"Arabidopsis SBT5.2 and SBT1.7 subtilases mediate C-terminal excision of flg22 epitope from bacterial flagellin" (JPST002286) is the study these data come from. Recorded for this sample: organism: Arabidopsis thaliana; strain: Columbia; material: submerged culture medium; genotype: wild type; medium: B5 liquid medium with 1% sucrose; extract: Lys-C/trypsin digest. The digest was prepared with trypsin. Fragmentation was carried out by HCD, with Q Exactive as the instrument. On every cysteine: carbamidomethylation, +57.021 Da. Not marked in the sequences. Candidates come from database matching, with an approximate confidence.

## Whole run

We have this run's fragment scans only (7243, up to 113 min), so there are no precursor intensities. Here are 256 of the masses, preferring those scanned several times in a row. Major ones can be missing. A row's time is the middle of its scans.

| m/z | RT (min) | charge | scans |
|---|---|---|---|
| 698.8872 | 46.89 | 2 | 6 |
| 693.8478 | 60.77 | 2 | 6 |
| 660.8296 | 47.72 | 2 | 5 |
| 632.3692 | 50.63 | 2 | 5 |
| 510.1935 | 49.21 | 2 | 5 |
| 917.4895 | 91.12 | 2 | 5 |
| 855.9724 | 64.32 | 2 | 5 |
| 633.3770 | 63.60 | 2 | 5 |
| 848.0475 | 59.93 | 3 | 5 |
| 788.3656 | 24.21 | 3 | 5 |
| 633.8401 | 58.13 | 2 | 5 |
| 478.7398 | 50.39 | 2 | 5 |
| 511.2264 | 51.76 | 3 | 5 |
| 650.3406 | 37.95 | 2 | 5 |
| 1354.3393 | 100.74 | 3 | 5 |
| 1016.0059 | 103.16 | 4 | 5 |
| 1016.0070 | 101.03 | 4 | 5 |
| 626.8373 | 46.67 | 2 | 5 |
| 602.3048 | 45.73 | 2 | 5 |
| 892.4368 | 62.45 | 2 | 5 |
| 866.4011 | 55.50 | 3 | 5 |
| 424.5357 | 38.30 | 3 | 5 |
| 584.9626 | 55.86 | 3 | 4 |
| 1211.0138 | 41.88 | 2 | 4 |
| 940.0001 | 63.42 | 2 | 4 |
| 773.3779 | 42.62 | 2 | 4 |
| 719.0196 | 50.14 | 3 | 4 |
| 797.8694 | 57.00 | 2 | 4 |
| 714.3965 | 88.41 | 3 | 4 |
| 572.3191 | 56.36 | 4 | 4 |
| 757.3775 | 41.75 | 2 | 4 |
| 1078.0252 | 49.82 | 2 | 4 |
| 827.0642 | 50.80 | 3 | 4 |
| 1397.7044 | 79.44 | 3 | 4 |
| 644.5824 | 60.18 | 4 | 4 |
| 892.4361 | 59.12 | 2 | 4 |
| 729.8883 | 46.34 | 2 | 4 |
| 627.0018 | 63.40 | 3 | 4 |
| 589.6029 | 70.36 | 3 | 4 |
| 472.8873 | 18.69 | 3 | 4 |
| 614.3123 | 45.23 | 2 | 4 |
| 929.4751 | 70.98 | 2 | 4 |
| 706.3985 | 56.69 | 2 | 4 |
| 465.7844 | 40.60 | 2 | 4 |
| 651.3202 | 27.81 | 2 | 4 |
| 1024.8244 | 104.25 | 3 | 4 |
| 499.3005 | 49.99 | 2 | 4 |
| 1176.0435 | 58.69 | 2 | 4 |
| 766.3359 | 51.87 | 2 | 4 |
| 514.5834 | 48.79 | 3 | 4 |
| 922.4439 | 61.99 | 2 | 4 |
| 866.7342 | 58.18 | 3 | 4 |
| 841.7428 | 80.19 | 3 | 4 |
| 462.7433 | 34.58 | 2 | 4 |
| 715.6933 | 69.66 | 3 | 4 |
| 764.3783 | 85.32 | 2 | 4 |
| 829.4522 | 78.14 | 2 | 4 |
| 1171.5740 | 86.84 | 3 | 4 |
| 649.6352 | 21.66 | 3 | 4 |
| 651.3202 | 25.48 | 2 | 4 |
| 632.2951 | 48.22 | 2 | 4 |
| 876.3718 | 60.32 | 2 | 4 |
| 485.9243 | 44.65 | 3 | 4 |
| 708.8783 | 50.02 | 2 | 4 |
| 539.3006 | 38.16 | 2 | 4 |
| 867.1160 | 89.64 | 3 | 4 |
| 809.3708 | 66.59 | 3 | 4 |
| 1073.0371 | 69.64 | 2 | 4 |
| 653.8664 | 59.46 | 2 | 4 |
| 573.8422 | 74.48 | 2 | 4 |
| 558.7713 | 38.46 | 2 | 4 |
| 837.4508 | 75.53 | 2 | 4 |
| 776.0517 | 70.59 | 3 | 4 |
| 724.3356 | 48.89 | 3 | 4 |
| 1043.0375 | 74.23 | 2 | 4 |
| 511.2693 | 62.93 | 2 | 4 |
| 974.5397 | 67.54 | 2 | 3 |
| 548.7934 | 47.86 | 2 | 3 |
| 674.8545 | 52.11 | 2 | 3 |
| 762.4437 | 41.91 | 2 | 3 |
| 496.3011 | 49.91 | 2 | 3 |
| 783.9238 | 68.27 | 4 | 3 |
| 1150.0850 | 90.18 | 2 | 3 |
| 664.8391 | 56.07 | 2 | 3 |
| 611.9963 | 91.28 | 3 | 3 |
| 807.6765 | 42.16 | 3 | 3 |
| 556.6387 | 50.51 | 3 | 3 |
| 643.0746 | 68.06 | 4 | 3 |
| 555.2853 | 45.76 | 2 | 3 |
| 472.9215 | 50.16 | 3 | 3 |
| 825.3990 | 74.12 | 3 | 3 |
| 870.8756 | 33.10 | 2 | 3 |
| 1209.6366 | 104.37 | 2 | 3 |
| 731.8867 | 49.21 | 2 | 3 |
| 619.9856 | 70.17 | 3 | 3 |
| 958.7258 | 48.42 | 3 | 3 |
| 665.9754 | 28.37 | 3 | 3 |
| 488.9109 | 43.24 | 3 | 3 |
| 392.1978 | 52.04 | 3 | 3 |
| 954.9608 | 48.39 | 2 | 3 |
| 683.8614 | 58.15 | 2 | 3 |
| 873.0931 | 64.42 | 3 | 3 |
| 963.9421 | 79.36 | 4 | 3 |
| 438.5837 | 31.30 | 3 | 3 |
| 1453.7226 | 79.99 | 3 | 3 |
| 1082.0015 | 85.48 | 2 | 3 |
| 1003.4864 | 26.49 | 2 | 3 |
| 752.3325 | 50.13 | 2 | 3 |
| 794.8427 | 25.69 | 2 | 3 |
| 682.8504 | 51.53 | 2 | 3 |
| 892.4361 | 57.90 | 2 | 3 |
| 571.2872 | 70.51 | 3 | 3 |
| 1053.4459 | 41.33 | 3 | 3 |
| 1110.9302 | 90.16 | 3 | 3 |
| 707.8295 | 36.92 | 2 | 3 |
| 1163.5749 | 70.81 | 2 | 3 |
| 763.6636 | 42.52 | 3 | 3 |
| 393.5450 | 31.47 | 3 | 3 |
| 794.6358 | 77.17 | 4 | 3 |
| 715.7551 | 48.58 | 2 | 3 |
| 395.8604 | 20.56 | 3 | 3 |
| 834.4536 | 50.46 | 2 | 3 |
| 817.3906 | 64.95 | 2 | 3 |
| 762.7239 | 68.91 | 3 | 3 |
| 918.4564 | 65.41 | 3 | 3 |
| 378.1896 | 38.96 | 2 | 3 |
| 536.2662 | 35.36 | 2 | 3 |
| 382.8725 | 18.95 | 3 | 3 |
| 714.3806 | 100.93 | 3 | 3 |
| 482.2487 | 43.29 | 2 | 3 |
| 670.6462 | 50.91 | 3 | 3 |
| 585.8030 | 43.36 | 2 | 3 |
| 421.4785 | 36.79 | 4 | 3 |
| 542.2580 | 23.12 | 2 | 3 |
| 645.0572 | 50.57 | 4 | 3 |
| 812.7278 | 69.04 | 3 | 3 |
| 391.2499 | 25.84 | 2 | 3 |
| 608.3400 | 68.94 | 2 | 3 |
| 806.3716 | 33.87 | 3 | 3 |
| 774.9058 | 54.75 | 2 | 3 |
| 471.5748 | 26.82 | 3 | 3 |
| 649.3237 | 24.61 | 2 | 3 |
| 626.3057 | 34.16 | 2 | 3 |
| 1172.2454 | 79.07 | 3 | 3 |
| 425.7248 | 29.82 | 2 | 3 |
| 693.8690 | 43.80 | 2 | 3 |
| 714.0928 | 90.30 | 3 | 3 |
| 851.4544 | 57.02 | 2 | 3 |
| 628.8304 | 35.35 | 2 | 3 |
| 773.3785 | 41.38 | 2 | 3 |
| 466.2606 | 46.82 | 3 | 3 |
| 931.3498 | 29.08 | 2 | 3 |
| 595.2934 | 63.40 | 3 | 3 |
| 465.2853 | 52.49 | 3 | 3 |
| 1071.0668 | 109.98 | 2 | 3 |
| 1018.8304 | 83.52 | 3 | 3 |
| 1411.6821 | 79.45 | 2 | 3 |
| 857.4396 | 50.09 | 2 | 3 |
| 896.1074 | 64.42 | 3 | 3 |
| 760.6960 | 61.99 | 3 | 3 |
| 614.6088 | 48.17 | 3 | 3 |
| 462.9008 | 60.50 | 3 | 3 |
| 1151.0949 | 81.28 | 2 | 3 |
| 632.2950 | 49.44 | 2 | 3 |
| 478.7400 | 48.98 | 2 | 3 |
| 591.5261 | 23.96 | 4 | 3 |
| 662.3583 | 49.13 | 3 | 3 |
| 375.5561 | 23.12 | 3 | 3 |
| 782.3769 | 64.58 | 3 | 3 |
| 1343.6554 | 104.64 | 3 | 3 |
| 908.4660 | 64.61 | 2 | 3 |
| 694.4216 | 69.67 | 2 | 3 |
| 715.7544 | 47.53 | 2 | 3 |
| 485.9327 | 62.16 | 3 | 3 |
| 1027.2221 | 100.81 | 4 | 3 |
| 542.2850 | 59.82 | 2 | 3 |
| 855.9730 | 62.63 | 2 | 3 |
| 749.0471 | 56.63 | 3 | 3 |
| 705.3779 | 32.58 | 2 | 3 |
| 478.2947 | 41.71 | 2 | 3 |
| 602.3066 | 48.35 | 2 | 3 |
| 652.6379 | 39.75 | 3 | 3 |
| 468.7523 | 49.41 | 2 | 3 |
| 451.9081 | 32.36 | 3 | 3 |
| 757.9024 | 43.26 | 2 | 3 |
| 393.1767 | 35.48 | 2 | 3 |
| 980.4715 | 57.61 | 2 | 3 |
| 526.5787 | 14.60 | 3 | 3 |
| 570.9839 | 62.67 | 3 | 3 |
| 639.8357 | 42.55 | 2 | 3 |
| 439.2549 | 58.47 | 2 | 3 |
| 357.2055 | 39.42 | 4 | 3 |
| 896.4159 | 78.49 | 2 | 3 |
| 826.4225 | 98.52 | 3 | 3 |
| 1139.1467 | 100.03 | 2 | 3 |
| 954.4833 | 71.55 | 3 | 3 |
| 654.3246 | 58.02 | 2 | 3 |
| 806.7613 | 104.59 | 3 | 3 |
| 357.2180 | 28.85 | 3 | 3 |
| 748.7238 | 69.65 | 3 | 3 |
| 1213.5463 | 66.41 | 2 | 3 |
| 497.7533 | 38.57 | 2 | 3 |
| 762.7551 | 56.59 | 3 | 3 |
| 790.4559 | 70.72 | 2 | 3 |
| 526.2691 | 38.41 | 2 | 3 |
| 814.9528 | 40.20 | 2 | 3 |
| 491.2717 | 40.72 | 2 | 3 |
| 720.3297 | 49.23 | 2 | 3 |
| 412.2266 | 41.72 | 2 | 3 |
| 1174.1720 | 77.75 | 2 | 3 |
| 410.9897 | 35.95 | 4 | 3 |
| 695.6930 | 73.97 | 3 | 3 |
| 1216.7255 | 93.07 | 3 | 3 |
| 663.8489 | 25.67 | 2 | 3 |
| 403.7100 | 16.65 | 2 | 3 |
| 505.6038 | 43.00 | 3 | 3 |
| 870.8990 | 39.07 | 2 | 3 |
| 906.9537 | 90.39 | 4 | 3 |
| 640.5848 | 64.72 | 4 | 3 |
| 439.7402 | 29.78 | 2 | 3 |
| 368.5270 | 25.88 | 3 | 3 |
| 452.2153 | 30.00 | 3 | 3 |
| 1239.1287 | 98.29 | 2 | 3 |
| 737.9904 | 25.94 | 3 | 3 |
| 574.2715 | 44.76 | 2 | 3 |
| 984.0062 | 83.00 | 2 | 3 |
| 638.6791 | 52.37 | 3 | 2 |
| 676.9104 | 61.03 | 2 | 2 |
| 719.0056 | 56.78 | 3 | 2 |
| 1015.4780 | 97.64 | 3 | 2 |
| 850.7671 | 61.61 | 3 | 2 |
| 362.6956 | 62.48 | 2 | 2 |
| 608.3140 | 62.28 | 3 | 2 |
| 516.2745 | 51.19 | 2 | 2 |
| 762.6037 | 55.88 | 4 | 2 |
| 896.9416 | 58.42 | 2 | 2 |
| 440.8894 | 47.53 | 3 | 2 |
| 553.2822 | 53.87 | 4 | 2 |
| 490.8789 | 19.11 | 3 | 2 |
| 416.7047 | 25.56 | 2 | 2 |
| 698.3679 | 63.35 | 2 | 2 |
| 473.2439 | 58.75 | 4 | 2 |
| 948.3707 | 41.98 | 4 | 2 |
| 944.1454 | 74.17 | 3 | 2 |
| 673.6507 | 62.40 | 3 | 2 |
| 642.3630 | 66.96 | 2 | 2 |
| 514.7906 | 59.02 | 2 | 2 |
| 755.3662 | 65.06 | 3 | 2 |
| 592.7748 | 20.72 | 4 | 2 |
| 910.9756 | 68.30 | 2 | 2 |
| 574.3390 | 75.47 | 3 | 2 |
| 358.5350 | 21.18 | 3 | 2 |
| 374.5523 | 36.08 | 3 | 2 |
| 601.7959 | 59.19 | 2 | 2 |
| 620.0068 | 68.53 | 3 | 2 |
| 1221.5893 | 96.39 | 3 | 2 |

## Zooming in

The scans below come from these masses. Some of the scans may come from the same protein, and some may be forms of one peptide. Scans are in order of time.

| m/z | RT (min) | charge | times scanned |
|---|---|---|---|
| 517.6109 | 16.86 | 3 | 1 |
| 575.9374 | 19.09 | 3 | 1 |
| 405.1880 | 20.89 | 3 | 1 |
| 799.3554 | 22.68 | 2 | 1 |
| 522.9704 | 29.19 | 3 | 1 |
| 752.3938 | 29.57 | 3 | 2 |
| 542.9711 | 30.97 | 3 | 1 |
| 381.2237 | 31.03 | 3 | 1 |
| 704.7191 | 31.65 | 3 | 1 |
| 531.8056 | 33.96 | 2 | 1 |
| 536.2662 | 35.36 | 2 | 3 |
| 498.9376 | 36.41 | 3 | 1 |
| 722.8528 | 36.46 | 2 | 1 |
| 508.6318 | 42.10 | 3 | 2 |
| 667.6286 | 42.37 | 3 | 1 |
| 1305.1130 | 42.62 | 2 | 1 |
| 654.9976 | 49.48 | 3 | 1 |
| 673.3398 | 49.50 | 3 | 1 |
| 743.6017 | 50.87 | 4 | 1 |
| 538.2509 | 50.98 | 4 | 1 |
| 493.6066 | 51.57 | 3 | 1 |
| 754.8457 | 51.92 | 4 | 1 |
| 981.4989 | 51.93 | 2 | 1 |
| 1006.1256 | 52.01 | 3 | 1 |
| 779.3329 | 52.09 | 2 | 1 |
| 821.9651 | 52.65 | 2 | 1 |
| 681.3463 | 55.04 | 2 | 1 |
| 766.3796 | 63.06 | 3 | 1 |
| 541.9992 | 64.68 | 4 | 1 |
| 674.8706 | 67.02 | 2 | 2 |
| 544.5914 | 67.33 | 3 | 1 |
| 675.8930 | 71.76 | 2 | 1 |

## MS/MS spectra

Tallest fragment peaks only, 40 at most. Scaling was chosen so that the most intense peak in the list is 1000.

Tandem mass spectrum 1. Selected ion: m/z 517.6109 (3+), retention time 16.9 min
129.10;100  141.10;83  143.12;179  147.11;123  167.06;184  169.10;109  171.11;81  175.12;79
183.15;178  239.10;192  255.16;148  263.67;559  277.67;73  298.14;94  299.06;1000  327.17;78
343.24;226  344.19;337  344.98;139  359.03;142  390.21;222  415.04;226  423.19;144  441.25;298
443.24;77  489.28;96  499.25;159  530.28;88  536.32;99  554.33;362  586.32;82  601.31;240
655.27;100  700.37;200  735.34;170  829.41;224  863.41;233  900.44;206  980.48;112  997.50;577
Interpreted peaks: y1 +K = 147.11, y3 +PV = 343.24, y5 +NE = 586.32, y6 +N = 700.37, y7 +E = 829.41, y8 +A = 900.44, y9 +P = 997.50, y9(2+) = 499.25, b3 +KSQ = 344.19, b4 +P = 441.25, b5 +I = 554.33, b5(2+) = 277.67, y1-18 = 129.10, y9-17 = 980.48, b3-17 = 327.17, b5-18 = 536.32, internal-PAE = 298.14, internal-PAENNE = 655.27
Best candidate: KSQPIPAENNEPVK [near certain]

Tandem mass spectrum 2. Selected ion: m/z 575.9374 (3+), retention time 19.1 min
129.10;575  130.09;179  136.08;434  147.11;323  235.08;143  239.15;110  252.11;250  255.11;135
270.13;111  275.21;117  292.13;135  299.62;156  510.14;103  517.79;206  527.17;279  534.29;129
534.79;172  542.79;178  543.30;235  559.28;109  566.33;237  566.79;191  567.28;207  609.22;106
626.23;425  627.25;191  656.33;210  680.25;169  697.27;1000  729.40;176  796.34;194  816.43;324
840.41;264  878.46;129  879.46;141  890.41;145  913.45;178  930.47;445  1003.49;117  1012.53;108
Interpreted peaks: y1 +K = 147.11, y2 +K = 275.21, y4 +YQ = 566.33, y5 +Y = 729.40, y6 +S = 816.43, y7 +N = 930.47, b2 +NH = 252.11, b4 +CD = 527.17, b5 +V = 626.23, b6 +A = 697.27, b7 +V = 796.34, y1-18 = 129.10, y1-17 = 130.09, y7-17 = 913.45, b2-17 = 235.08, b4-17 = 510.14, b5-17 = 609.22, b6-17 = 680.25, internal-YQ = 292.13, imm Y = 136.08
Best candidate: NHCDVAVNSYYQKK [near certain]

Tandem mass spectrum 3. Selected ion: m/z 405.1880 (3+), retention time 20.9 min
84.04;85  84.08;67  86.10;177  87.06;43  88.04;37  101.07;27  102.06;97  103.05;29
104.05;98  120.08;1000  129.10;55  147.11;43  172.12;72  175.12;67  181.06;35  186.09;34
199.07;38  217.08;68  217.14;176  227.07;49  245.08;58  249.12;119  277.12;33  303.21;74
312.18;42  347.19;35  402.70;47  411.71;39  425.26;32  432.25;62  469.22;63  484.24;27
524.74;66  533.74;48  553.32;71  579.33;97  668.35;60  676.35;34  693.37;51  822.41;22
Interpreted peaks: y1 +K = 147.11, y2 +R = 303.21, y3 +E = 432.25, y4 +F = 579.33, y5 +N = 693.37, y5(2+) = 347.19, y6 +E = 822.41, y6(2+) = 411.71, y7(2+) +D = 469.22, y8(2+) +E = 533.74, b2 +FE = 277.12, y1-18 = 129.10, y5-17 = 676.35, y6-18(2+) = 402.70, y8-18(2+) = 524.74, a2 = 249.12, internal-ED-28 = 217.08, internal-ED-18 = 227.07, internal-ED = 245.08, imm E-18 = 84.04, imm K-17 = 84.08, imm N = 87.06, imm D = 88.04, imm E = 102.06, imm F = 120.08
Best candidate: FEDENFERK [near certain]

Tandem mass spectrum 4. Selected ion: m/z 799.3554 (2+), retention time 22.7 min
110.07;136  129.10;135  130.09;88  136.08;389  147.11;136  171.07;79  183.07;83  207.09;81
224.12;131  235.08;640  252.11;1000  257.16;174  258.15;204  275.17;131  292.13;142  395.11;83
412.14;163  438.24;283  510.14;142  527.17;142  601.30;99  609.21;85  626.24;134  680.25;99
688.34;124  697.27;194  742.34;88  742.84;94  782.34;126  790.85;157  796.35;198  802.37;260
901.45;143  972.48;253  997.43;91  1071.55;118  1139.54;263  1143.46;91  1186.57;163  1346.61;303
Compared with scan 2, the neutral mass is about 128.09 Da lighter. Shared peaks include that scan's b2, b4, b5, b6, b7 and y1. Shifted by that mass: that scan's y4 to 438.24 (y3 here), y5 to 601.30 (y4 here), y6 to 688.34 (y5 here), y7 to 802.37 (y6 here).
Interpreted peaks: y1 +K = 147.11, y2 +Q = 275.17, y3 +Y = 438.24, y4 +Y = 601.30, y5 +S = 688.34, y6 +N = 802.37, y7 +V = 901.45, y8 +A = 972.48, y9 +V = 1071.55, y10 +D = 1186.57, y11 +C = 1346.61, y12(2+) +H = 742.34, b2 +NH = 252.11, b3 +C = 412.14, b4 +D = 527.17, b5 +V = 626.24, b6 +A = 697.27, b7 +V = 796.35, b9 +NS = 997.43, y1-18 = 129.10, y1-17 = 130.09, y2-18 = 257.16, y2-17 = 258.15, b2-17 = 235.08, b3-17 = 395.11, b4-17 = 510.14, b5-17 = 609.21, b6-17 = 680.25, b10-17 = 1143.46, a2 = 224.12, precursor-17(2+) = 790.85, internal-YQ = 292.13, imm H = 110.07, imm Y = 136.08, y12(2+) iso1 = 742.84
Best candidate: NHCDVAVNSYYQK [near certain]

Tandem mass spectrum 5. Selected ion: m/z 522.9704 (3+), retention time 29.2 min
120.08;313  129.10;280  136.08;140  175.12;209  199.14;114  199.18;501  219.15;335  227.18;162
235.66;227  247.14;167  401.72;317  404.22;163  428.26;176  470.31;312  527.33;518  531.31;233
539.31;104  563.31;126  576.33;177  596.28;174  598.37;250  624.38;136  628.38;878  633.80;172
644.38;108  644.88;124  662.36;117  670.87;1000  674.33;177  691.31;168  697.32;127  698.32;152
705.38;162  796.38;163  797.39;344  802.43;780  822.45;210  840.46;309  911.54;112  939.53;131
Interpreted peaks: y1 +R = 175.12, y4 +PVV = 470.31, y4(2+) = 235.66, y5 +G = 527.33, y6 +T = 628.38, y13(2+) = 670.87, b2 +LL = 227.18, b8 = 840.46, b9 +V = 939.53, y13-17(2+) = 662.36, b8-18 = 822.45, a2 = 199.18, a9 = 911.54, internal-VV = 199.14
Best candidate: LLPRGESSVTGPVVR [very likely]

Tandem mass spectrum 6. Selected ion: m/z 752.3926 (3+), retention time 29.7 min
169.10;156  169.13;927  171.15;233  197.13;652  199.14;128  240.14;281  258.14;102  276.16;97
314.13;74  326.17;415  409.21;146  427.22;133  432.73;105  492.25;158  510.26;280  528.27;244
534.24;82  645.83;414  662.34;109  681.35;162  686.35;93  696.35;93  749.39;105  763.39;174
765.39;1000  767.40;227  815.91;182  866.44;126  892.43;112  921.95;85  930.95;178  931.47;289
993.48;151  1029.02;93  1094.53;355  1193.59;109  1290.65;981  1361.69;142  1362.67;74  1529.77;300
Interpreted peaks: y2 +EK = 276.16, y4 +EE = 534.24, y5 +K = 662.34, y6 +T = 763.39, y7 +E = 892.43, y8 +T = 993.48, y9 +T = 1094.53, y10 +V = 1193.59, y11 +P = 1290.65, y11(2+) = 645.83, y12 +A = 1361.69, y12(2+) = 681.35, y14 +PA = 1529.77, y14(2+) = 765.39, y15(2+) +T = 815.91, y16(2+) +T = 866.44, y17(2+) +E = 930.95, y19(2+) +PV = 1029.02, y19(3+) = 686.35, b2 +VV = 199.14, y2-18 = 258.14, y17-18(2+) = 921.95, a2 = 171.15, internal-PA = 169.10, internal-VP-28 = 169.13, internal-VP = 197.13, internal-PAA = 240.14, internal-PVE = 326.17, internal-PVET = 427.22, internal-PVETT = 528.27
Best candidate: VVPVETTPAAPVTTETKEEEK [near certain]

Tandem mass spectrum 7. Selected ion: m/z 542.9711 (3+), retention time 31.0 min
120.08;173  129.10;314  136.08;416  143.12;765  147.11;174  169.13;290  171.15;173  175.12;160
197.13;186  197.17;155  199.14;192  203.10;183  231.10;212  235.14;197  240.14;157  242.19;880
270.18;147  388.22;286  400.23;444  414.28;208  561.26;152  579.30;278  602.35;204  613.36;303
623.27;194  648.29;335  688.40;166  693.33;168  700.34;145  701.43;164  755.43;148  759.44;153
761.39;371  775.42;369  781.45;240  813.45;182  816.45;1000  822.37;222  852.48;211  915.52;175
Interpreted peaks: y1 +K = 147.11, y5 = 579.30, y7 +PV = 775.42, y7(2+) = 388.22, b5 = 613.36, b7 +PA = 781.45, b8 +A = 852.48, y1-18 = 129.10, b2-18 = 240.14
Best candidate: KEEILPAAPVTTETK [very likely]

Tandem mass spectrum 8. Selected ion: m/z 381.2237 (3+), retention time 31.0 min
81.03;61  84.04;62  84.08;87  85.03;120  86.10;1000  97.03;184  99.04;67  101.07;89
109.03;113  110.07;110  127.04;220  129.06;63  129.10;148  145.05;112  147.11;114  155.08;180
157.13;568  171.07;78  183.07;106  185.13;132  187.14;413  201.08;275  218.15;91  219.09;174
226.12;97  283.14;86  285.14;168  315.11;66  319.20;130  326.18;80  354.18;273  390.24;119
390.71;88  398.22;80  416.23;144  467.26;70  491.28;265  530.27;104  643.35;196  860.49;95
Interpreted peaks: y1 +K = 147.11, y2 +A = 218.15, y3 +T = 319.20, y4 +A = 390.24, y5 +T = 491.28, y10 = 860.49, b2 +AI = 185.13, b6 = 467.26, y1-18 = 129.10, a2 = 157.13, internal-PGA = 226.12, internal-PGAG = 283.14, internal-PGAGA = 354.18, imm K-17 = 84.08, imm L/I = 86.10
Best candidate: AIPGAGAITATAK [near certain]

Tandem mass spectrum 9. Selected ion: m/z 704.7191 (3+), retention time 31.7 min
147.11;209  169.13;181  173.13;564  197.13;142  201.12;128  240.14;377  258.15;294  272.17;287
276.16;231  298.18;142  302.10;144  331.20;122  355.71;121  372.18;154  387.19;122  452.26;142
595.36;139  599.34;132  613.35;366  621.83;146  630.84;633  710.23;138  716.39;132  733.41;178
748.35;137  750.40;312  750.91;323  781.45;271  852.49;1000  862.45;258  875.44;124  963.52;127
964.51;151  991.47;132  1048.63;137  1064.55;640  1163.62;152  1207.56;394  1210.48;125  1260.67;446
Relative to scan 7, the neutral mass is about 485.24 Da heavier. Recurring here: scan 7's b5, b7, b8 and y1. Moved by the same mass, divided by the ion's charge: that scan's y5 to 1064.55 (y9 here), y7 to 1260.67 (y11 here), y7(2+) to 630.84 (y11(2+) here).
Interpreted peaks: y1 +K = 147.11, y2 +E = 276.16, y6 = 733.41, y7 +E = 862.45, y8 +T = 963.52, y9 +T = 1064.55, y10 +V = 1163.62, y11 +P = 1260.67, y11(2+) = 630.84, y14(2+) +PAA = 750.40, b2 +KE = 258.15, b3 +E = 387.19, b5 +IL = 613.35, b6(2+) +P = 355.71, b7 +A = 781.45, b8 +A = 852.49, y6-17 = 716.39, y11-18(2+) = 621.83, b2-18 = 240.14, b5-18(2+) = 298.18, internal-PV-28 = 169.13, internal-VT-28 = 173.13, internal-PV = 197.13, internal-VT = 201.12, internal-EEI = 372.18
Best candidate: KEEILPAAPVTTETKVEEK [near certain]

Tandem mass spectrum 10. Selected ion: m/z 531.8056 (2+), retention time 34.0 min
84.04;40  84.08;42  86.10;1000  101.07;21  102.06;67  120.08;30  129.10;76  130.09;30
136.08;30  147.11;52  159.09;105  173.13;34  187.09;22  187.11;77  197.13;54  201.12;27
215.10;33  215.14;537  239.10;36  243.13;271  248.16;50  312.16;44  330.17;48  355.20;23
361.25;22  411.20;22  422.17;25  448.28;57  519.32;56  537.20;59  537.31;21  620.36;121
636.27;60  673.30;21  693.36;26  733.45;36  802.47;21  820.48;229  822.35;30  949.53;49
Interpreted peaks: y1 +K = 147.11, y2 +T = 248.16, y3 +L = 361.25, y4 +S = 448.28, y5 +A = 519.32, y6 +T = 620.36, y7 +L = 733.45, y8 +S = 820.48, y9 +E = 949.53, b2 +IE = 243.13, b3 +S = 330.17, y1-18 = 129.10, y1-17 = 130.09, y8-18 = 802.47, b3-18 = 312.16, a2 = 215.14, internal-SL-28 = 173.13, internal-SL = 201.12, imm E-18 = 84.04, imm K-17 = 84.08, imm L/I = 86.10, imm E = 102.06
Best candidate: IESLTASLTK [near certain]
Likely co-fragmented peptide: ELWVDCDK/2 at m/z 532.74, with y3 = 422.17, y4 = 537.20, y5 = 636.27, y6 = 822.35

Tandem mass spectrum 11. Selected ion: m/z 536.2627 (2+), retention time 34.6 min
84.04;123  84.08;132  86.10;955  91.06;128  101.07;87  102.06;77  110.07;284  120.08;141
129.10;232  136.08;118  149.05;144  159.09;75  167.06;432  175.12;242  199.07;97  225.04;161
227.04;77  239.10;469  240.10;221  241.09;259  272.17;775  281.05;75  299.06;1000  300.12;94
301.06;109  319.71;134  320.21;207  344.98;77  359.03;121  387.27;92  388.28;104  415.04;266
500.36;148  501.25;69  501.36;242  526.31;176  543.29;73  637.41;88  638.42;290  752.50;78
Interpreted peaks: y1 +R = 175.12, y2 +P = 272.17, y5 +VGD = 543.29, imm L/I = 86.10, imm W = 159.09
Best candidate: LGDGWVGDPR [very likely]

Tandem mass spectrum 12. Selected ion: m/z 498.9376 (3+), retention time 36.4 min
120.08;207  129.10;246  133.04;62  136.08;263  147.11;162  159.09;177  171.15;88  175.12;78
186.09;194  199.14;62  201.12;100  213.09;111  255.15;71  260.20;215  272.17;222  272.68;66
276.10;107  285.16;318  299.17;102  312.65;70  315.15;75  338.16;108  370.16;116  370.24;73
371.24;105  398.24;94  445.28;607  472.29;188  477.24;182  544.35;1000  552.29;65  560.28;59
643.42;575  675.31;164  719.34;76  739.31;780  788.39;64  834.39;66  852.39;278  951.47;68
Interpreted peaks: y1 +K = 147.11, y2 +L = 260.20, y4 +GQ = 445.28, y5 +V = 544.35, y5(2+) = 272.68, y6 +V = 643.42, b4 = 477.24, b5(2+) +M(ox) = 312.65, b6 +D = 739.31, b6(2+) = 370.16, b7 +L = 852.39, b8 +V = 951.47, y1-18 = 129.10, y7-17(2+) = 370.24, b5-64 = 560.28, b6-64 = 675.31, b7-64 = 788.39, b7-18 = 834.39, internal-VV-28 = 171.15, internal-NA = 186.09, internal-VV = 199.14, internal-VGQ = 285.16, internal-GQL = 299.17, internal-VGQL = 398.24, imm Y = 136.08
Best candidate: KYNAM(ox)DLVVGQLK [near certain]

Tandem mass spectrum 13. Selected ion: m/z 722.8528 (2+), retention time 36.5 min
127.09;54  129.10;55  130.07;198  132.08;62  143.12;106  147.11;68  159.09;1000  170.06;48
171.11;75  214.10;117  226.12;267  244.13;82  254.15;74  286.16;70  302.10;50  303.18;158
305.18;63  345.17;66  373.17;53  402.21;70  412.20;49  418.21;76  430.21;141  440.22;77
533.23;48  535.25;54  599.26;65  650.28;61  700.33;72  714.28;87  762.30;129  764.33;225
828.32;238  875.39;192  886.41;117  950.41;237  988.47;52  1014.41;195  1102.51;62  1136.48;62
Interpreted peaks: y3 +GAR = 303.18, y4 +N(deam) = 418.21, y5 +D = 533.23, y7 +ND = 762.30, y8 +I = 875.39, y9 +I = 988.47, y10 +N = 1102.51, b2 +GI = 171.11, y3-17 = 286.16, b3-18 = 254.15, b5-17 = 440.22, a2 = 143.12
Best candidate: GITANIINDDN(deam)GAR [near certain]

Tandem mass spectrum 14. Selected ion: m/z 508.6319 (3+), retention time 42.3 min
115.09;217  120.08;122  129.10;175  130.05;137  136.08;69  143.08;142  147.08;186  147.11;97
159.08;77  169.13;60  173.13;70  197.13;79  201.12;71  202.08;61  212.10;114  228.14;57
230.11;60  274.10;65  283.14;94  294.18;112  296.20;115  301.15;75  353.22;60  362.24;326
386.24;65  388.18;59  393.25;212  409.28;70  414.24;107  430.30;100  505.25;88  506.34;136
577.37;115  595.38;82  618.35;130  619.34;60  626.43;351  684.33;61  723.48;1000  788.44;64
Interpreted peaks: y1 +K = 147.11, y4 +VLA = 430.30, y6 +PV = 626.43, y7 +P = 723.48, y7(2+) = 362.24, b2 +AA = 143.08, b3 +S = 230.11, b4 +A = 301.15, b5 +L = 414.24, y1-18 = 129.10, y2-17 = 201.12, b3-18 = 212.10, b4-18 = 283.14, b8-18 = 684.33, a2 = 115.09, a5 = 386.24, internal-AS = 159.08, internal-VP-28 = 169.13, internal-VP = 197.13, internal-SN = 202.08, internal-VPP = 294.18, internal-PVV = 296.20, internal-SSNV = 388.18, internal-VPPV = 393.25, internal-PVVL = 409.28, internal-PPVVL = 506.34, internal-PPVVLA = 577.37
Best candidate: AASALSSNVPPVVLAK [near certain]

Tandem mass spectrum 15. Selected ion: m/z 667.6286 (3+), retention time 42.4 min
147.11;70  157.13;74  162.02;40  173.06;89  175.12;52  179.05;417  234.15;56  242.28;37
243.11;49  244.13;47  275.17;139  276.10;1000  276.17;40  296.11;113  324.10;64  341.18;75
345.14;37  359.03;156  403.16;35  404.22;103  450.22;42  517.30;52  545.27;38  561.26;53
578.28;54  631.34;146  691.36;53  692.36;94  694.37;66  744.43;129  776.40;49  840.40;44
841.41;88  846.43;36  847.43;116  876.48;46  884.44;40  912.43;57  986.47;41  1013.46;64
Interpreted peaks: none
Best candidate: no peptide assigned

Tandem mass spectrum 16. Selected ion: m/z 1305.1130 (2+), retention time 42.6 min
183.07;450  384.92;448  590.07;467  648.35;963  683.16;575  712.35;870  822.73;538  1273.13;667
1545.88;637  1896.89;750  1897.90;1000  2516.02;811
Interpreted peaks: y6 = 712.35, b16 = 1897.90
Best candidate: TTTHKYMIEFMNATEVTHSDPR [toss-up]

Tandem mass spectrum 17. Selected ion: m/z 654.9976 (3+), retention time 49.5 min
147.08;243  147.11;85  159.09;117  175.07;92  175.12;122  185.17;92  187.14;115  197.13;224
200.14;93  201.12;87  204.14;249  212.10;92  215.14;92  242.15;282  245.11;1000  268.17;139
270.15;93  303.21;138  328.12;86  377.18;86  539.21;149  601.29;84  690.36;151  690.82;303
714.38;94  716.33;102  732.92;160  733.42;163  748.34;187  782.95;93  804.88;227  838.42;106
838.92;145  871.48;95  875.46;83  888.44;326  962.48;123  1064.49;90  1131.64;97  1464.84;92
Interpreted peaks: y1 +K = 147.11, y2 +G = 204.14, y3 +V = 303.21, y6 +NSW = 690.36, y9 +SGQ = 962.48, y15(2+) = 838.42, b2 +SS = 175.07, b8 = 888.44, b3-18 = 270.15, a2 = 147.08, imm W = 159.09, y15(2+) iso1 = 838.92
Best candidate: SSLTDRIDISGQNSWVGK [very likely]

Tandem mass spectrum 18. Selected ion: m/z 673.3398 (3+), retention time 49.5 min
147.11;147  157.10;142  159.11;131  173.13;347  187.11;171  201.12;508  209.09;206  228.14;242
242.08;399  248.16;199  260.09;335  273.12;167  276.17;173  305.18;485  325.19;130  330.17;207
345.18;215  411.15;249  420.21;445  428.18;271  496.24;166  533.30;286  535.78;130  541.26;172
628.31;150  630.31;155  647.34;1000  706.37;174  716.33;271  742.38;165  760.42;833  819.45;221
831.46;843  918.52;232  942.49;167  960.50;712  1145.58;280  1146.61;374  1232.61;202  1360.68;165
Interpreted peaks: y1 +K = 147.11, y2 +T = 248.16, y3 +G = 305.18, y4 +D = 420.21, y5 +I = 533.30, y6 +N = 647.34, y7 +L = 760.42, y8 +A = 831.46, y9 +E = 960.50, y11 +GQ = 1145.58, y12 +S = 1232.61, y14 +GA = 1360.68, b3 +GSD = 260.09, y6-17 = 630.31, y9-18 = 942.49, y10-18(2+) = 535.78, b3-18 = 242.08, b6-18 = 541.26, internal-VG = 157.10, internal-SV-28 = 159.11, internal-IS-28 = 173.13, internal-SV = 187.11, internal-IS = 201.12, internal-LN = 228.14, internal-SGQ = 273.12
Best candidate: GSDISVVGASGQEALNIDGTK [near certain]

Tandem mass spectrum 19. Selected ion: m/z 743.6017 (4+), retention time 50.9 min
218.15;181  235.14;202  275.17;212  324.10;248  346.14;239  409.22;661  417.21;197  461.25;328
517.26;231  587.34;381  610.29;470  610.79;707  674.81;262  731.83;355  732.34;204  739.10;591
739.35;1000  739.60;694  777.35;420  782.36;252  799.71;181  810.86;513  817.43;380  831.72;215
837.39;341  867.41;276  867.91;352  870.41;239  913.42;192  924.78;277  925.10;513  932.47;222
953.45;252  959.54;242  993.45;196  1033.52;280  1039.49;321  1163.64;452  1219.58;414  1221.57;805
Interpreted peaks: y2 +AK = 218.15, y3 +G = 275.17, y4 +W = 461.25, y7 +ARE = 817.43, y7(2+) = 409.22, y8 +D = 932.47, y9 +T = 1033.52, y9(2+) = 517.26, y11 +GE = 1219.58, y11(2+) = 610.29, y12(2+) +E = 674.81, y13(2+) +N = 731.83, y14(2+) +T = 782.36, y15(2+) +G = 810.86, y16(2+) +L = 867.41, y22(3+) = 837.39, y23(3+) +V = 870.41, y24(3+) +Y = 924.78, b6 = 739.35, b3-17 = 346.14, b8-17 = 993.45, b10-17 = 1221.57, b10-18(2+) = 610.79, b15-18(2+) = 867.91, precursor-18(4+) = 739.10
Best candidate: QAYVNYRDLDLGTNEGETDAREWGAK [near certain]

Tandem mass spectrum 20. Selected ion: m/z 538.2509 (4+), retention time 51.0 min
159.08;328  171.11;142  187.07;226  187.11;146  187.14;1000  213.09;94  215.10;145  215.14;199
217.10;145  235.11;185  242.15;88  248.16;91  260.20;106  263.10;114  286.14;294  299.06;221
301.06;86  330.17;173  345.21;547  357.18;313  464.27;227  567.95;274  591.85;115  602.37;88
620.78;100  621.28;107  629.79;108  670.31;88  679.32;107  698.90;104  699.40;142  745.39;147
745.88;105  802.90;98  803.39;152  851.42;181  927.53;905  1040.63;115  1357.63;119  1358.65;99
Interpreted peaks: y2 +TK = 248.16, y3 +P = 345.21, y12(2+) = 745.39, y13(2+) +D = 802.90, y14(2+) +P = 851.42, y14(3+) = 567.95, b2 +GE = 187.07, a2 = 159.08
Best candidate: GEFDPDNFFRHEQSVPTK [very likely]

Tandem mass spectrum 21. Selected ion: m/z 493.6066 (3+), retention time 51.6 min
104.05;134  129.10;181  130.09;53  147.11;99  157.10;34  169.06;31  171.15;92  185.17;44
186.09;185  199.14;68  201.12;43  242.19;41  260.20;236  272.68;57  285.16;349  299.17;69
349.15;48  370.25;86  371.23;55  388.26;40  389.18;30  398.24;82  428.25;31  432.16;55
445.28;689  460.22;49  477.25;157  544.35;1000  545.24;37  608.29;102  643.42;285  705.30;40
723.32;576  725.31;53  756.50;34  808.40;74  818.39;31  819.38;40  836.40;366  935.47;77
Compared with scan 12, this peptide measures about 15.99 Da lighter. Shared peaks include that scan's b4, y1, y2, y4, y5, y5(2+) and y6. Shifted by that mass: scan 12's b6 to 723.32, b7 to 836.40, b8 to 935.47.
Interpreted peaks: y1 +K = 147.11, y2 +L = 260.20, y3 +Q = 388.26, y4 +G = 445.28, y5 +V = 544.35, y5(2+) = 272.68, y6 +V = 643.42, y7 +L = 756.50, b4 = 477.25, b5 +M = 608.29, b6 +D = 723.32, b7 +L = 836.40, b8 +V = 935.47, y1-18 = 129.10, y1-17 = 130.09, y2-18 = 242.19, y3-18 = 370.25, y3-17 = 371.23, y4-17 = 428.25, b3-17 = 389.18, b4-17 = 460.22, b7-18 = 818.39, b7-17 = 819.38, a7 = 808.40, internal-VG = 157.10, internal-VV-28 = 171.15, internal-NA = 186.09, internal-VV = 199.14, internal-VGQ = 285.16, internal-GQL = 299.17, internal-YNA = 349.15, internal-VGQL = 398.24, internal-NAMD = 432.16, imm M = 104.05
Best candidate: KYNAMDLVVGQLK [near certain]

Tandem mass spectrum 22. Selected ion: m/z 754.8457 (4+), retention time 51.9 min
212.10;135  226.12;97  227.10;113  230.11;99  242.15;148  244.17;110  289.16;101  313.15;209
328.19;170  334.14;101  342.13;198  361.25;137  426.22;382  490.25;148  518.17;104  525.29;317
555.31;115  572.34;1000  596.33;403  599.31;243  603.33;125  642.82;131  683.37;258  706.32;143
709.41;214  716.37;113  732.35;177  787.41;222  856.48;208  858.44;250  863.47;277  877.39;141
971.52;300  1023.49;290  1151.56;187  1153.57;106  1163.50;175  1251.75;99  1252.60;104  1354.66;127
Interpreted peaks: y3 +TLK = 361.25, y5 +PN = 572.34, y7 +YQ = 863.47, y8 +C = 1023.49, y10 +GA = 1151.56, y11 +T = 1252.60, b3 +VID = 328.19, b6 +FAC = 706.32, b9 +GGG = 877.39, y5-17 = 555.31, y6-17 = 683.37, y13-18(2+) = 732.35, internal-TGA-18 = 212.10, internal-TGA = 230.11, internal-PNT = 313.15, internal-DFA = 334.14
Best candidate: VIDFACGGGADCAQIQTTGACYQPNTLK [very likely]

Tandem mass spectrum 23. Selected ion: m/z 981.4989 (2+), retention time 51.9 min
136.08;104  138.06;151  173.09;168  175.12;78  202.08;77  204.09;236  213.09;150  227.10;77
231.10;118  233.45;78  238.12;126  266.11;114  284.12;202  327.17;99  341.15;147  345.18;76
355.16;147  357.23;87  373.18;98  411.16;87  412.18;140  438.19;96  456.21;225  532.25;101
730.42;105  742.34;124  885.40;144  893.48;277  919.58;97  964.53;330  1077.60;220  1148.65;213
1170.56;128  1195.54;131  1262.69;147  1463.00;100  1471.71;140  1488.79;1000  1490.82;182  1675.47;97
Interpreted peaks: y1 +R = 175.12, y6 = 730.42, y7 +Y = 893.48, y8 +A = 964.53, y9 +L = 1077.60, y10 +A = 1148.65, y11 +N = 1262.69, y13 +PE = 1488.79, b2 +ET = 231.10, b4 +AA = 373.18, b9 = 885.40, b2-18 = 213.09, b3-18 = 284.12, b4-18 = 355.16, b5-18 = 456.21, a4 = 345.18, internal-TA = 173.09, internal-PE = 227.10, internal-PEN = 341.15, internal-PENA = 412.18, imm Y = 136.08
Best candidate: ETAATPENALAYNTNLIR [near certain]

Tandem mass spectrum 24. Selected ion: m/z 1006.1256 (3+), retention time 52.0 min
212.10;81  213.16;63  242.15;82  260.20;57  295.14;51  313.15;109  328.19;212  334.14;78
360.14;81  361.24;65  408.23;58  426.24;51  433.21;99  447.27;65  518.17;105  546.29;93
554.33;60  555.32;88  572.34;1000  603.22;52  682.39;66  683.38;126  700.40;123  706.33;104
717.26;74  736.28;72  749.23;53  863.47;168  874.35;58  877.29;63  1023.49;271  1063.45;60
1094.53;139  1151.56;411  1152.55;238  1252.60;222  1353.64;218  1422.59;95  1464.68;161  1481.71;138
Same neutral mass as scan 22, in a different charge state and at about the same time. Recurring here: that scan's b3, b6, y3, y5, y7, y8, y10 and y11.
Interpreted peaks: y2 +LK = 260.20, y3 +T = 361.24, y5 +PN = 572.34, y6 +Q = 700.40, y7 +Y = 863.47, y8 +C = 1023.49, y9 +A = 1094.53, y10 +G = 1151.56, y11 +T = 1252.60, y12 +T = 1353.64, y13 +Q = 1481.71, b2 +VI = 213.16, b3 +D = 328.19, b5 +FA = 546.29, b6 +C = 706.33, b11 = 1063.45, b14 +CAQ = 1422.59, y5-18 = 554.33, y5-17 = 555.32, y6-18 = 682.39, y6-17 = 683.38, y13-17 = 1464.68, internal-PN = 212.10, internal-QI = 242.15, internal-PNT-18 = 295.14, internal-PNT = 313.15, internal-DFA = 334.14, internal-CAQ = 360.14, internal-PNTL = 426.24
Best candidate: VIDFACGGGADCAQIQTTGACYQPNTLK [near certain]

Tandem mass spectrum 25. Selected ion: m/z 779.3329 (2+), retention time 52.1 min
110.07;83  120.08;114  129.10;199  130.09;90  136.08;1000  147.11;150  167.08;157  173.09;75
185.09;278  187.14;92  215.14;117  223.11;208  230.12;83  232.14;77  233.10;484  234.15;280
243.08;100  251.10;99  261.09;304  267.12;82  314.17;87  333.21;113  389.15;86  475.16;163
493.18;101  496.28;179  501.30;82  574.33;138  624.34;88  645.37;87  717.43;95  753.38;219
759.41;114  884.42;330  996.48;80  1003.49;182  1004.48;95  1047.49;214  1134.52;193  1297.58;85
Interpreted peaks: y1 +K = 147.11, y2 +S = 234.15, y3 +V = 333.21, y4 +Y = 496.28, y5 +Q = 624.34, y6 +E = 753.38, y7 +M = 884.42, y8 +Y = 1047.49, y9 +S = 1134.52, y10 +Y = 1297.58, b2 +EM = 261.09, y1-18 = 129.10, y1-17 = 130.09, b2-18 = 243.08, b4-18 = 493.18, a2 = 233.10, internal-YS-28 = 223.11, internal-YS = 251.10, internal-MEQ = 389.15, imm Y = 136.08
Best candidate: EMYSYMEQYVSK [near certain]

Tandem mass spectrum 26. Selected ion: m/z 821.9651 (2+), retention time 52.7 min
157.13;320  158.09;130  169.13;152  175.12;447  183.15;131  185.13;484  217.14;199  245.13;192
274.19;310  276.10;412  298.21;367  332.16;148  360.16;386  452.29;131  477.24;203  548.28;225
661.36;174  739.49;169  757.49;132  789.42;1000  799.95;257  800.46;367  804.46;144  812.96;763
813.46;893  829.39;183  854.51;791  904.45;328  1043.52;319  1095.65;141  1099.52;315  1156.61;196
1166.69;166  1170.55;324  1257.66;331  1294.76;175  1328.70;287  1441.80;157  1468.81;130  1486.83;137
Interpreted peaks: y1 +R = 175.12, y5 = 477.24, y6 +A = 548.28, y7 +L = 661.36, y8 +Q = 789.42, y9 +D = 904.45, b2 +AL = 185.13, b3 +L = 298.21, b7 = 739.49, b8 +D = 854.51, b10 +QL = 1095.65, b11 +A = 1166.69, b13 +GA = 1294.76, b15 +SS = 1468.81, y1-17 = 158.09, y2-17 = 245.13, y3-17 = 332.16, y10-17 = 1043.52, y11-17 = 1156.61, y12-17 = 1257.66, y13-17 = 1328.70, b5-18 = 452.29, a2 = 157.13, precursor-18(2+) = 812.96, precursor-18(2+) iso1 = 813.46
Best candidate: ALLATIRDQLAGASSR [near certain]
Likely co-fragmented peptide: IMDIAGNVNYYDVR/2 at m/z 821.90, with y2 = 274.19, b3 = 360.16, y6 = 829.39, y9 = 1099.52, y10 = 1170.55

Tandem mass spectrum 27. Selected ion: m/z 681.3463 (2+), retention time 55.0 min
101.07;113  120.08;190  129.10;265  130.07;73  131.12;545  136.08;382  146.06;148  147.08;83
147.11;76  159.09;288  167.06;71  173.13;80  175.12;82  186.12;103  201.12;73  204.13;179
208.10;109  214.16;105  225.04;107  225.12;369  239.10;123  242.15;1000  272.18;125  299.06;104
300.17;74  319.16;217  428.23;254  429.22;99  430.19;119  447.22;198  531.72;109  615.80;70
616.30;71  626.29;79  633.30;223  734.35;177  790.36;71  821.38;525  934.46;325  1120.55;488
Interpreted peaks: y1 +K = 147.11, y2 +G = 204.13, y3 +D = 319.16, y4 +Q = 447.22, y5 +W = 633.30, y6 +T = 734.35, y7 +S = 821.38, y8 +L = 934.46, y9 +W = 1120.55, b2 +IQ = 242.15, b3 +W = 428.23, y1-18 = 129.10, y2-18 = 186.12, y4-17 = 430.19, y10-18(2+) = 615.80, y10-17(2+) = 616.30, b2-17 = 225.12, a2 = 214.16, internal-LS-28 = 173.13, internal-LS = 201.12, internal-WL-28 = 272.18, internal-WL = 300.17, imm Q = 101.07, imm W = 159.09
Best candidate: IQWLSTWQDGK [near certain]

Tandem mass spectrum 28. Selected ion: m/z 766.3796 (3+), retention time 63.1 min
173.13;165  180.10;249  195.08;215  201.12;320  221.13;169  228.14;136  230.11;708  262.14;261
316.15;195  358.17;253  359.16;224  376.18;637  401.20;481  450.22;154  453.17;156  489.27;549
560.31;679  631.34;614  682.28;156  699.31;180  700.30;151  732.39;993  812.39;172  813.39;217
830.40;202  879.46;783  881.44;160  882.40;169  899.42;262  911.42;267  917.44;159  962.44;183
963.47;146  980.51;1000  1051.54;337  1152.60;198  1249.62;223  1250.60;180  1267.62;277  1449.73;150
Interpreted peaks: y2 +DK = 262.14, y3 +N = 376.18, y4 +L = 489.27, y5 +A = 560.31, y6 +A = 631.34, y7 +T = 732.39, y8 +F = 879.46, y9 +T = 980.51, y10 +A = 1051.54, y11 +T = 1152.60, y12 +D = 1267.62, b2 +TQ = 230.11, b3 +Q = 358.17, b8 = 830.40, b9 +S = 917.44, y3-17 = 359.16, y12-18 = 1249.62, y12-17 = 1250.60, y14-18 = 1449.73, b7-18 = 699.31, b7-17 = 700.30, b8-18 = 812.39, b9-18 = 899.42, internal-LS-28 = 173.13, internal-LS = 201.12, internal-LN = 228.14, internal-SLD = 316.15, internal-LDTA = 401.20
Best candidate: TQQSNGTLSLDTATFTAALNDK [near certain]

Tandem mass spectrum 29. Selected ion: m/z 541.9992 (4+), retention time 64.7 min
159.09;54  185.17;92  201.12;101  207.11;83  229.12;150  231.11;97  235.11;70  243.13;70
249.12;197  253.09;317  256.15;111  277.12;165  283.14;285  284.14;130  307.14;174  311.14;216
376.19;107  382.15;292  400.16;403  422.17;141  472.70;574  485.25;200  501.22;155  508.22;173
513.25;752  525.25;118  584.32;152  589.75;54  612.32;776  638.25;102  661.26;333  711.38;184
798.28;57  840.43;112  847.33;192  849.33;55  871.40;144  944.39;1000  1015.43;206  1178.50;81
Interpreted peaks: y2 +CK = 307.14, y4 +GH = 501.22, y5 +C = 661.26, y6 +W = 847.33, y7 +P = 944.39, y7(2+) = 472.70, y8 +A = 1015.43, y8(2+) = 508.22, y9 +Y = 1178.50, y9(2+) = 589.75, b2 +HD = 253.09, b3 +F = 400.16, b4 +I = 513.25, b5 +V = 612.32, b6 +V = 711.38, b7 +E = 840.43, b3-18 = 382.15, b8-18(2+) = 485.25, a5 = 584.32, internal-VE-28 = 201.12, internal-YA-28 = 207.11, internal-VE = 229.12, internal-YA = 235.11, internal-EF-28 = 249.12, internal-EF = 277.12, internal-FY-28 = 283.14, internal-FY = 311.14, internal-DFI = 376.19, internal-PWCGH = 638.25, internal-PWCGHC = 798.28, imm W = 159.09
Best candidate: HDFIVVEFYAPWCGHCK [near certain]

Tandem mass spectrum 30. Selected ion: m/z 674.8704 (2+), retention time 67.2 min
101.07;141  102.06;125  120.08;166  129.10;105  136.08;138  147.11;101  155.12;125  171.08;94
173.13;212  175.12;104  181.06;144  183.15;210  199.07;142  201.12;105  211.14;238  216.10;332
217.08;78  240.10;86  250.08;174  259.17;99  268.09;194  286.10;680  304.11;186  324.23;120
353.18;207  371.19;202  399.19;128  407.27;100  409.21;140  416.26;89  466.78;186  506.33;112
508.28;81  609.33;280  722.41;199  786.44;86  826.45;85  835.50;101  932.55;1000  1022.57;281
Interpreted peaks: y1 +K = 147.11, y3 +FD = 409.21, y4 +V = 508.28, y5 +T = 609.33, y6 +I = 722.41, y7 +L = 835.50, y8 +P = 932.55, y8(2+) = 466.78, b2 +ES = 217.08, b3 +S = 304.11, y1-18 = 129.10, b2-18 = 199.07, b3-18 = 286.10, b4-18 = 399.19, a1 = 102.06, internal-SI-28 = 173.13, internal-IP-28 = 183.15, internal-SI = 201.12, internal-IP = 211.14, internal-IPL = 324.23, imm F = 120.08
Best candidate: ESSIPLITVFDK [near certain]

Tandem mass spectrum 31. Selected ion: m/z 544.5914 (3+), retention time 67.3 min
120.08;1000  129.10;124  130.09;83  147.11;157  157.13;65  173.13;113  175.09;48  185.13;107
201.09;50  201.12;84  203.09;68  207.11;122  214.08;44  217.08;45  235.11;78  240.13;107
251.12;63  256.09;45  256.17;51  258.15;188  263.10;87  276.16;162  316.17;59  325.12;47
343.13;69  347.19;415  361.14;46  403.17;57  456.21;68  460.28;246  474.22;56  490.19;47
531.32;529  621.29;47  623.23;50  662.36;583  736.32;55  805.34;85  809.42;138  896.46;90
Interpreted peaks: y1 +K = 147.11, y2 +E = 276.16, y3 +A = 347.19, y4 +I = 460.28, y5 +A = 531.32, y6 +M = 662.36, y7 +F = 809.42, y8 +S = 896.46, b2 +LS = 201.12, b3 +G = 258.15, b5 +SE = 474.22, b6 +F = 621.29, b7 +D = 736.32, y1-18 = 129.10, y1-17 = 130.09, b3-18 = 240.13, b5-18 = 456.21, b8-18 = 805.34, a2 = 173.13, internal-AI-28 = 157.13, internal-MA-28 = 175.09, internal-AI = 185.13, internal-AE = 201.09, internal-MA = 203.09, internal-SF-28 = 207.11, internal-SE = 217.08, internal-SF = 235.11, internal-AIA = 256.17, internal-FD = 263.10, internal-MAI = 316.17, internal-SGSE = 361.14, imm F = 120.08
Best candidate: LSGSEFDSFMAIAEK [near certain]

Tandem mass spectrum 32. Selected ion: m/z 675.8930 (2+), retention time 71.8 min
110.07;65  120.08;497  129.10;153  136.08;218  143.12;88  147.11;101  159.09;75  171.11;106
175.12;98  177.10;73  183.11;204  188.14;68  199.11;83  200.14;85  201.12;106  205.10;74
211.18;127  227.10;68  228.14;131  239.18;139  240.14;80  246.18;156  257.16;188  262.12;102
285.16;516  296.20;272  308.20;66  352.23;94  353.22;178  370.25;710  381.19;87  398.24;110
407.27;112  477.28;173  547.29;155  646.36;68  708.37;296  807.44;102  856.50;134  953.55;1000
Interpreted peaks: y1 +K = 147.11, y2 +V = 246.18, y4 +WD = 547.29, y5 +V = 646.36, y7 +PL = 856.50, y8 +P = 953.55, y8(2+) = 477.28, b3 +GGL = 228.14, b4 +G = 285.16, b5 +L = 398.24, y1-18 = 129.10, a3 = 200.14, a4 = 257.16, a5 = 370.25, internal-LPP = 308.20, internal-PPLV = 407.27, internal-PPLVWD = 708.37, imm W = 159.09
Best candidate: GGLGLPPLVWDVK [near certain]

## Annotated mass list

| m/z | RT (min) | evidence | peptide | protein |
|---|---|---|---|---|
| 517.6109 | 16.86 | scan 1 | KSQPIPAENNEPVK | PDIL1-1 (or a close relative) |
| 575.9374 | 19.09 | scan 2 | NHCDVAVNSYYQKK | At1g26450 (or a close relative) |
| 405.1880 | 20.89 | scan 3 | FEDENFERK | CYP18-3 (or a close relative) |
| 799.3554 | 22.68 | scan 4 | NHCDVAVNSYYQK | At1g26450 (or a close relative) |
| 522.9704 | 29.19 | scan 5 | LLPRGESSVTGPVVR | PDIL1-1 |
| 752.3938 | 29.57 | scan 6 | VVPVETTPAAPVTTETKEEEK | PATL2 |
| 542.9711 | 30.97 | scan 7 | KEEILPAAPVTTETK | PATL2 |
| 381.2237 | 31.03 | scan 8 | AIPGAGAITATAK | fliD |
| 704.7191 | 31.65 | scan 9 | KEEILPAAPVTTETKVEEK | PATL2 |
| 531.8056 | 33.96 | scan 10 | IESLTASLTK | fliD |
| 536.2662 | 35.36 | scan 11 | LGDGWVGDPR | DUF7705 domain-containing protein (A0A654F3W9) |
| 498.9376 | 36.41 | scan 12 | KYNAM(ox)DLVVGQLK | fliD |
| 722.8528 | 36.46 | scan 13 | GITANIINDDN(deam)GAR | fliD |
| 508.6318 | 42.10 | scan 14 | AASALSSNVPPVVLAK | PDIL1-1 |
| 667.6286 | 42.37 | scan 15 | no label | - |
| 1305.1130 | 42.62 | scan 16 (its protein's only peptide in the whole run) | TTTHKYMIEFMNATEVTHSDPR (uncertain) | Putative replication protein A1 (Q9SK43), if the peptide is right (rests on one peptide) |
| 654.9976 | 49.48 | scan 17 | SSLTDRIDISGQNSWVGK | TIM |
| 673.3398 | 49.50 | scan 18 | GSDISVVGASGQEALNIDGTK | fliD |
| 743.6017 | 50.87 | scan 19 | QAYVNYRDLDLGTNEGETDAREWGAK | MEE23 |
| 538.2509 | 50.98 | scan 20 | GEFDPDNFFRHEQSVPTK | MEE23 |
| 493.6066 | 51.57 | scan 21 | KYNAMDLVVGQLK | fliD |
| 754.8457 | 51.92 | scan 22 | VIDFACGGGADCAQIQTTGACYQPNTLK | At1g26450 |
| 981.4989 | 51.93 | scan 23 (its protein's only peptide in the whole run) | ETAATPENALAYNTNLIR | At4g29360 (rests on one peptide) |
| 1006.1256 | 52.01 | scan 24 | VIDFACGGGADCAQIQTTGACYQPNTLK | At1g26450 |
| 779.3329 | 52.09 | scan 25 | EMYSYMEQYVSK | MEE23 (or a close relative) |
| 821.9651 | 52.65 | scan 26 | ALLATIRDQLAGASSR | fliD |
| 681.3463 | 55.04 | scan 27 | IQWLSTWQDGK | MEE23 |
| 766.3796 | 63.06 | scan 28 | TQQSNGTLSLDTATFTAALNDK | fliD |
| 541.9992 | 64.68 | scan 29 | HDFIVVEFYAPWCGHCK | PDIL1-1 |
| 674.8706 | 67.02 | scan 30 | ESSIPLITVFDK | PDIL1-1 |
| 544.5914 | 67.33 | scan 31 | LSGSEFDSFMAIAEK | PDIL1-1 |
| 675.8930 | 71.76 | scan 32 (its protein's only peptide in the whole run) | GGLGLPPLVWDVK | ATCAPE4 (rests on one peptide) |

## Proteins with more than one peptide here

- Scans 1, 5, 14, 29, 30 and 31: 6 peptides of Protein disulfide isomerase-like 1-1 (PDIL1-1, Q9XI01, Arabidopsis thaliana). These scans cover residues 47-63, 72-87, 171-185, 200-214, 240-251 and 364-377 of its 501 residues. 1 of the peptides could also come from a close relative.
- Scans 2, 4, 22 and 24: 3 peptides of Carbohydrate-binding X8 domain-containing protein (At1g26450, Q9FZD0, Arabidopsis thaliana). These scans cover residues 35-76 of its 197 residues. 2 of the peptides could also come from a close relative.
- Scans 6, 7 and 9: 3 peptides of Patellin-2 (PATL2, Q56ZI2, Arabidopsis thaliana). These scans cover residues 211-250 of its 683 residues.
- Scans 8, 10, 12, 13, 18, 21, 26 and 28: 7 peptides of Flagellar hook-associated protein 2 (fliD, Q884Y5, Pseudomonas syringae). These scans cover residues 166-179, 190-210, 225-237, 332-347, 360-381 and 450-472 of its 492 residues.
- Scans 19, 20, 25 and 27: 4 peptides of Monolignol oxidoreductase AtBBE-like 15 (MEE23, O64743, Arabidopsis thaliana). These scans cover residues 437-447, 459-470, 474-499 and 513-530 of its 532 residues. 1 of the peptides could also come from a close relative.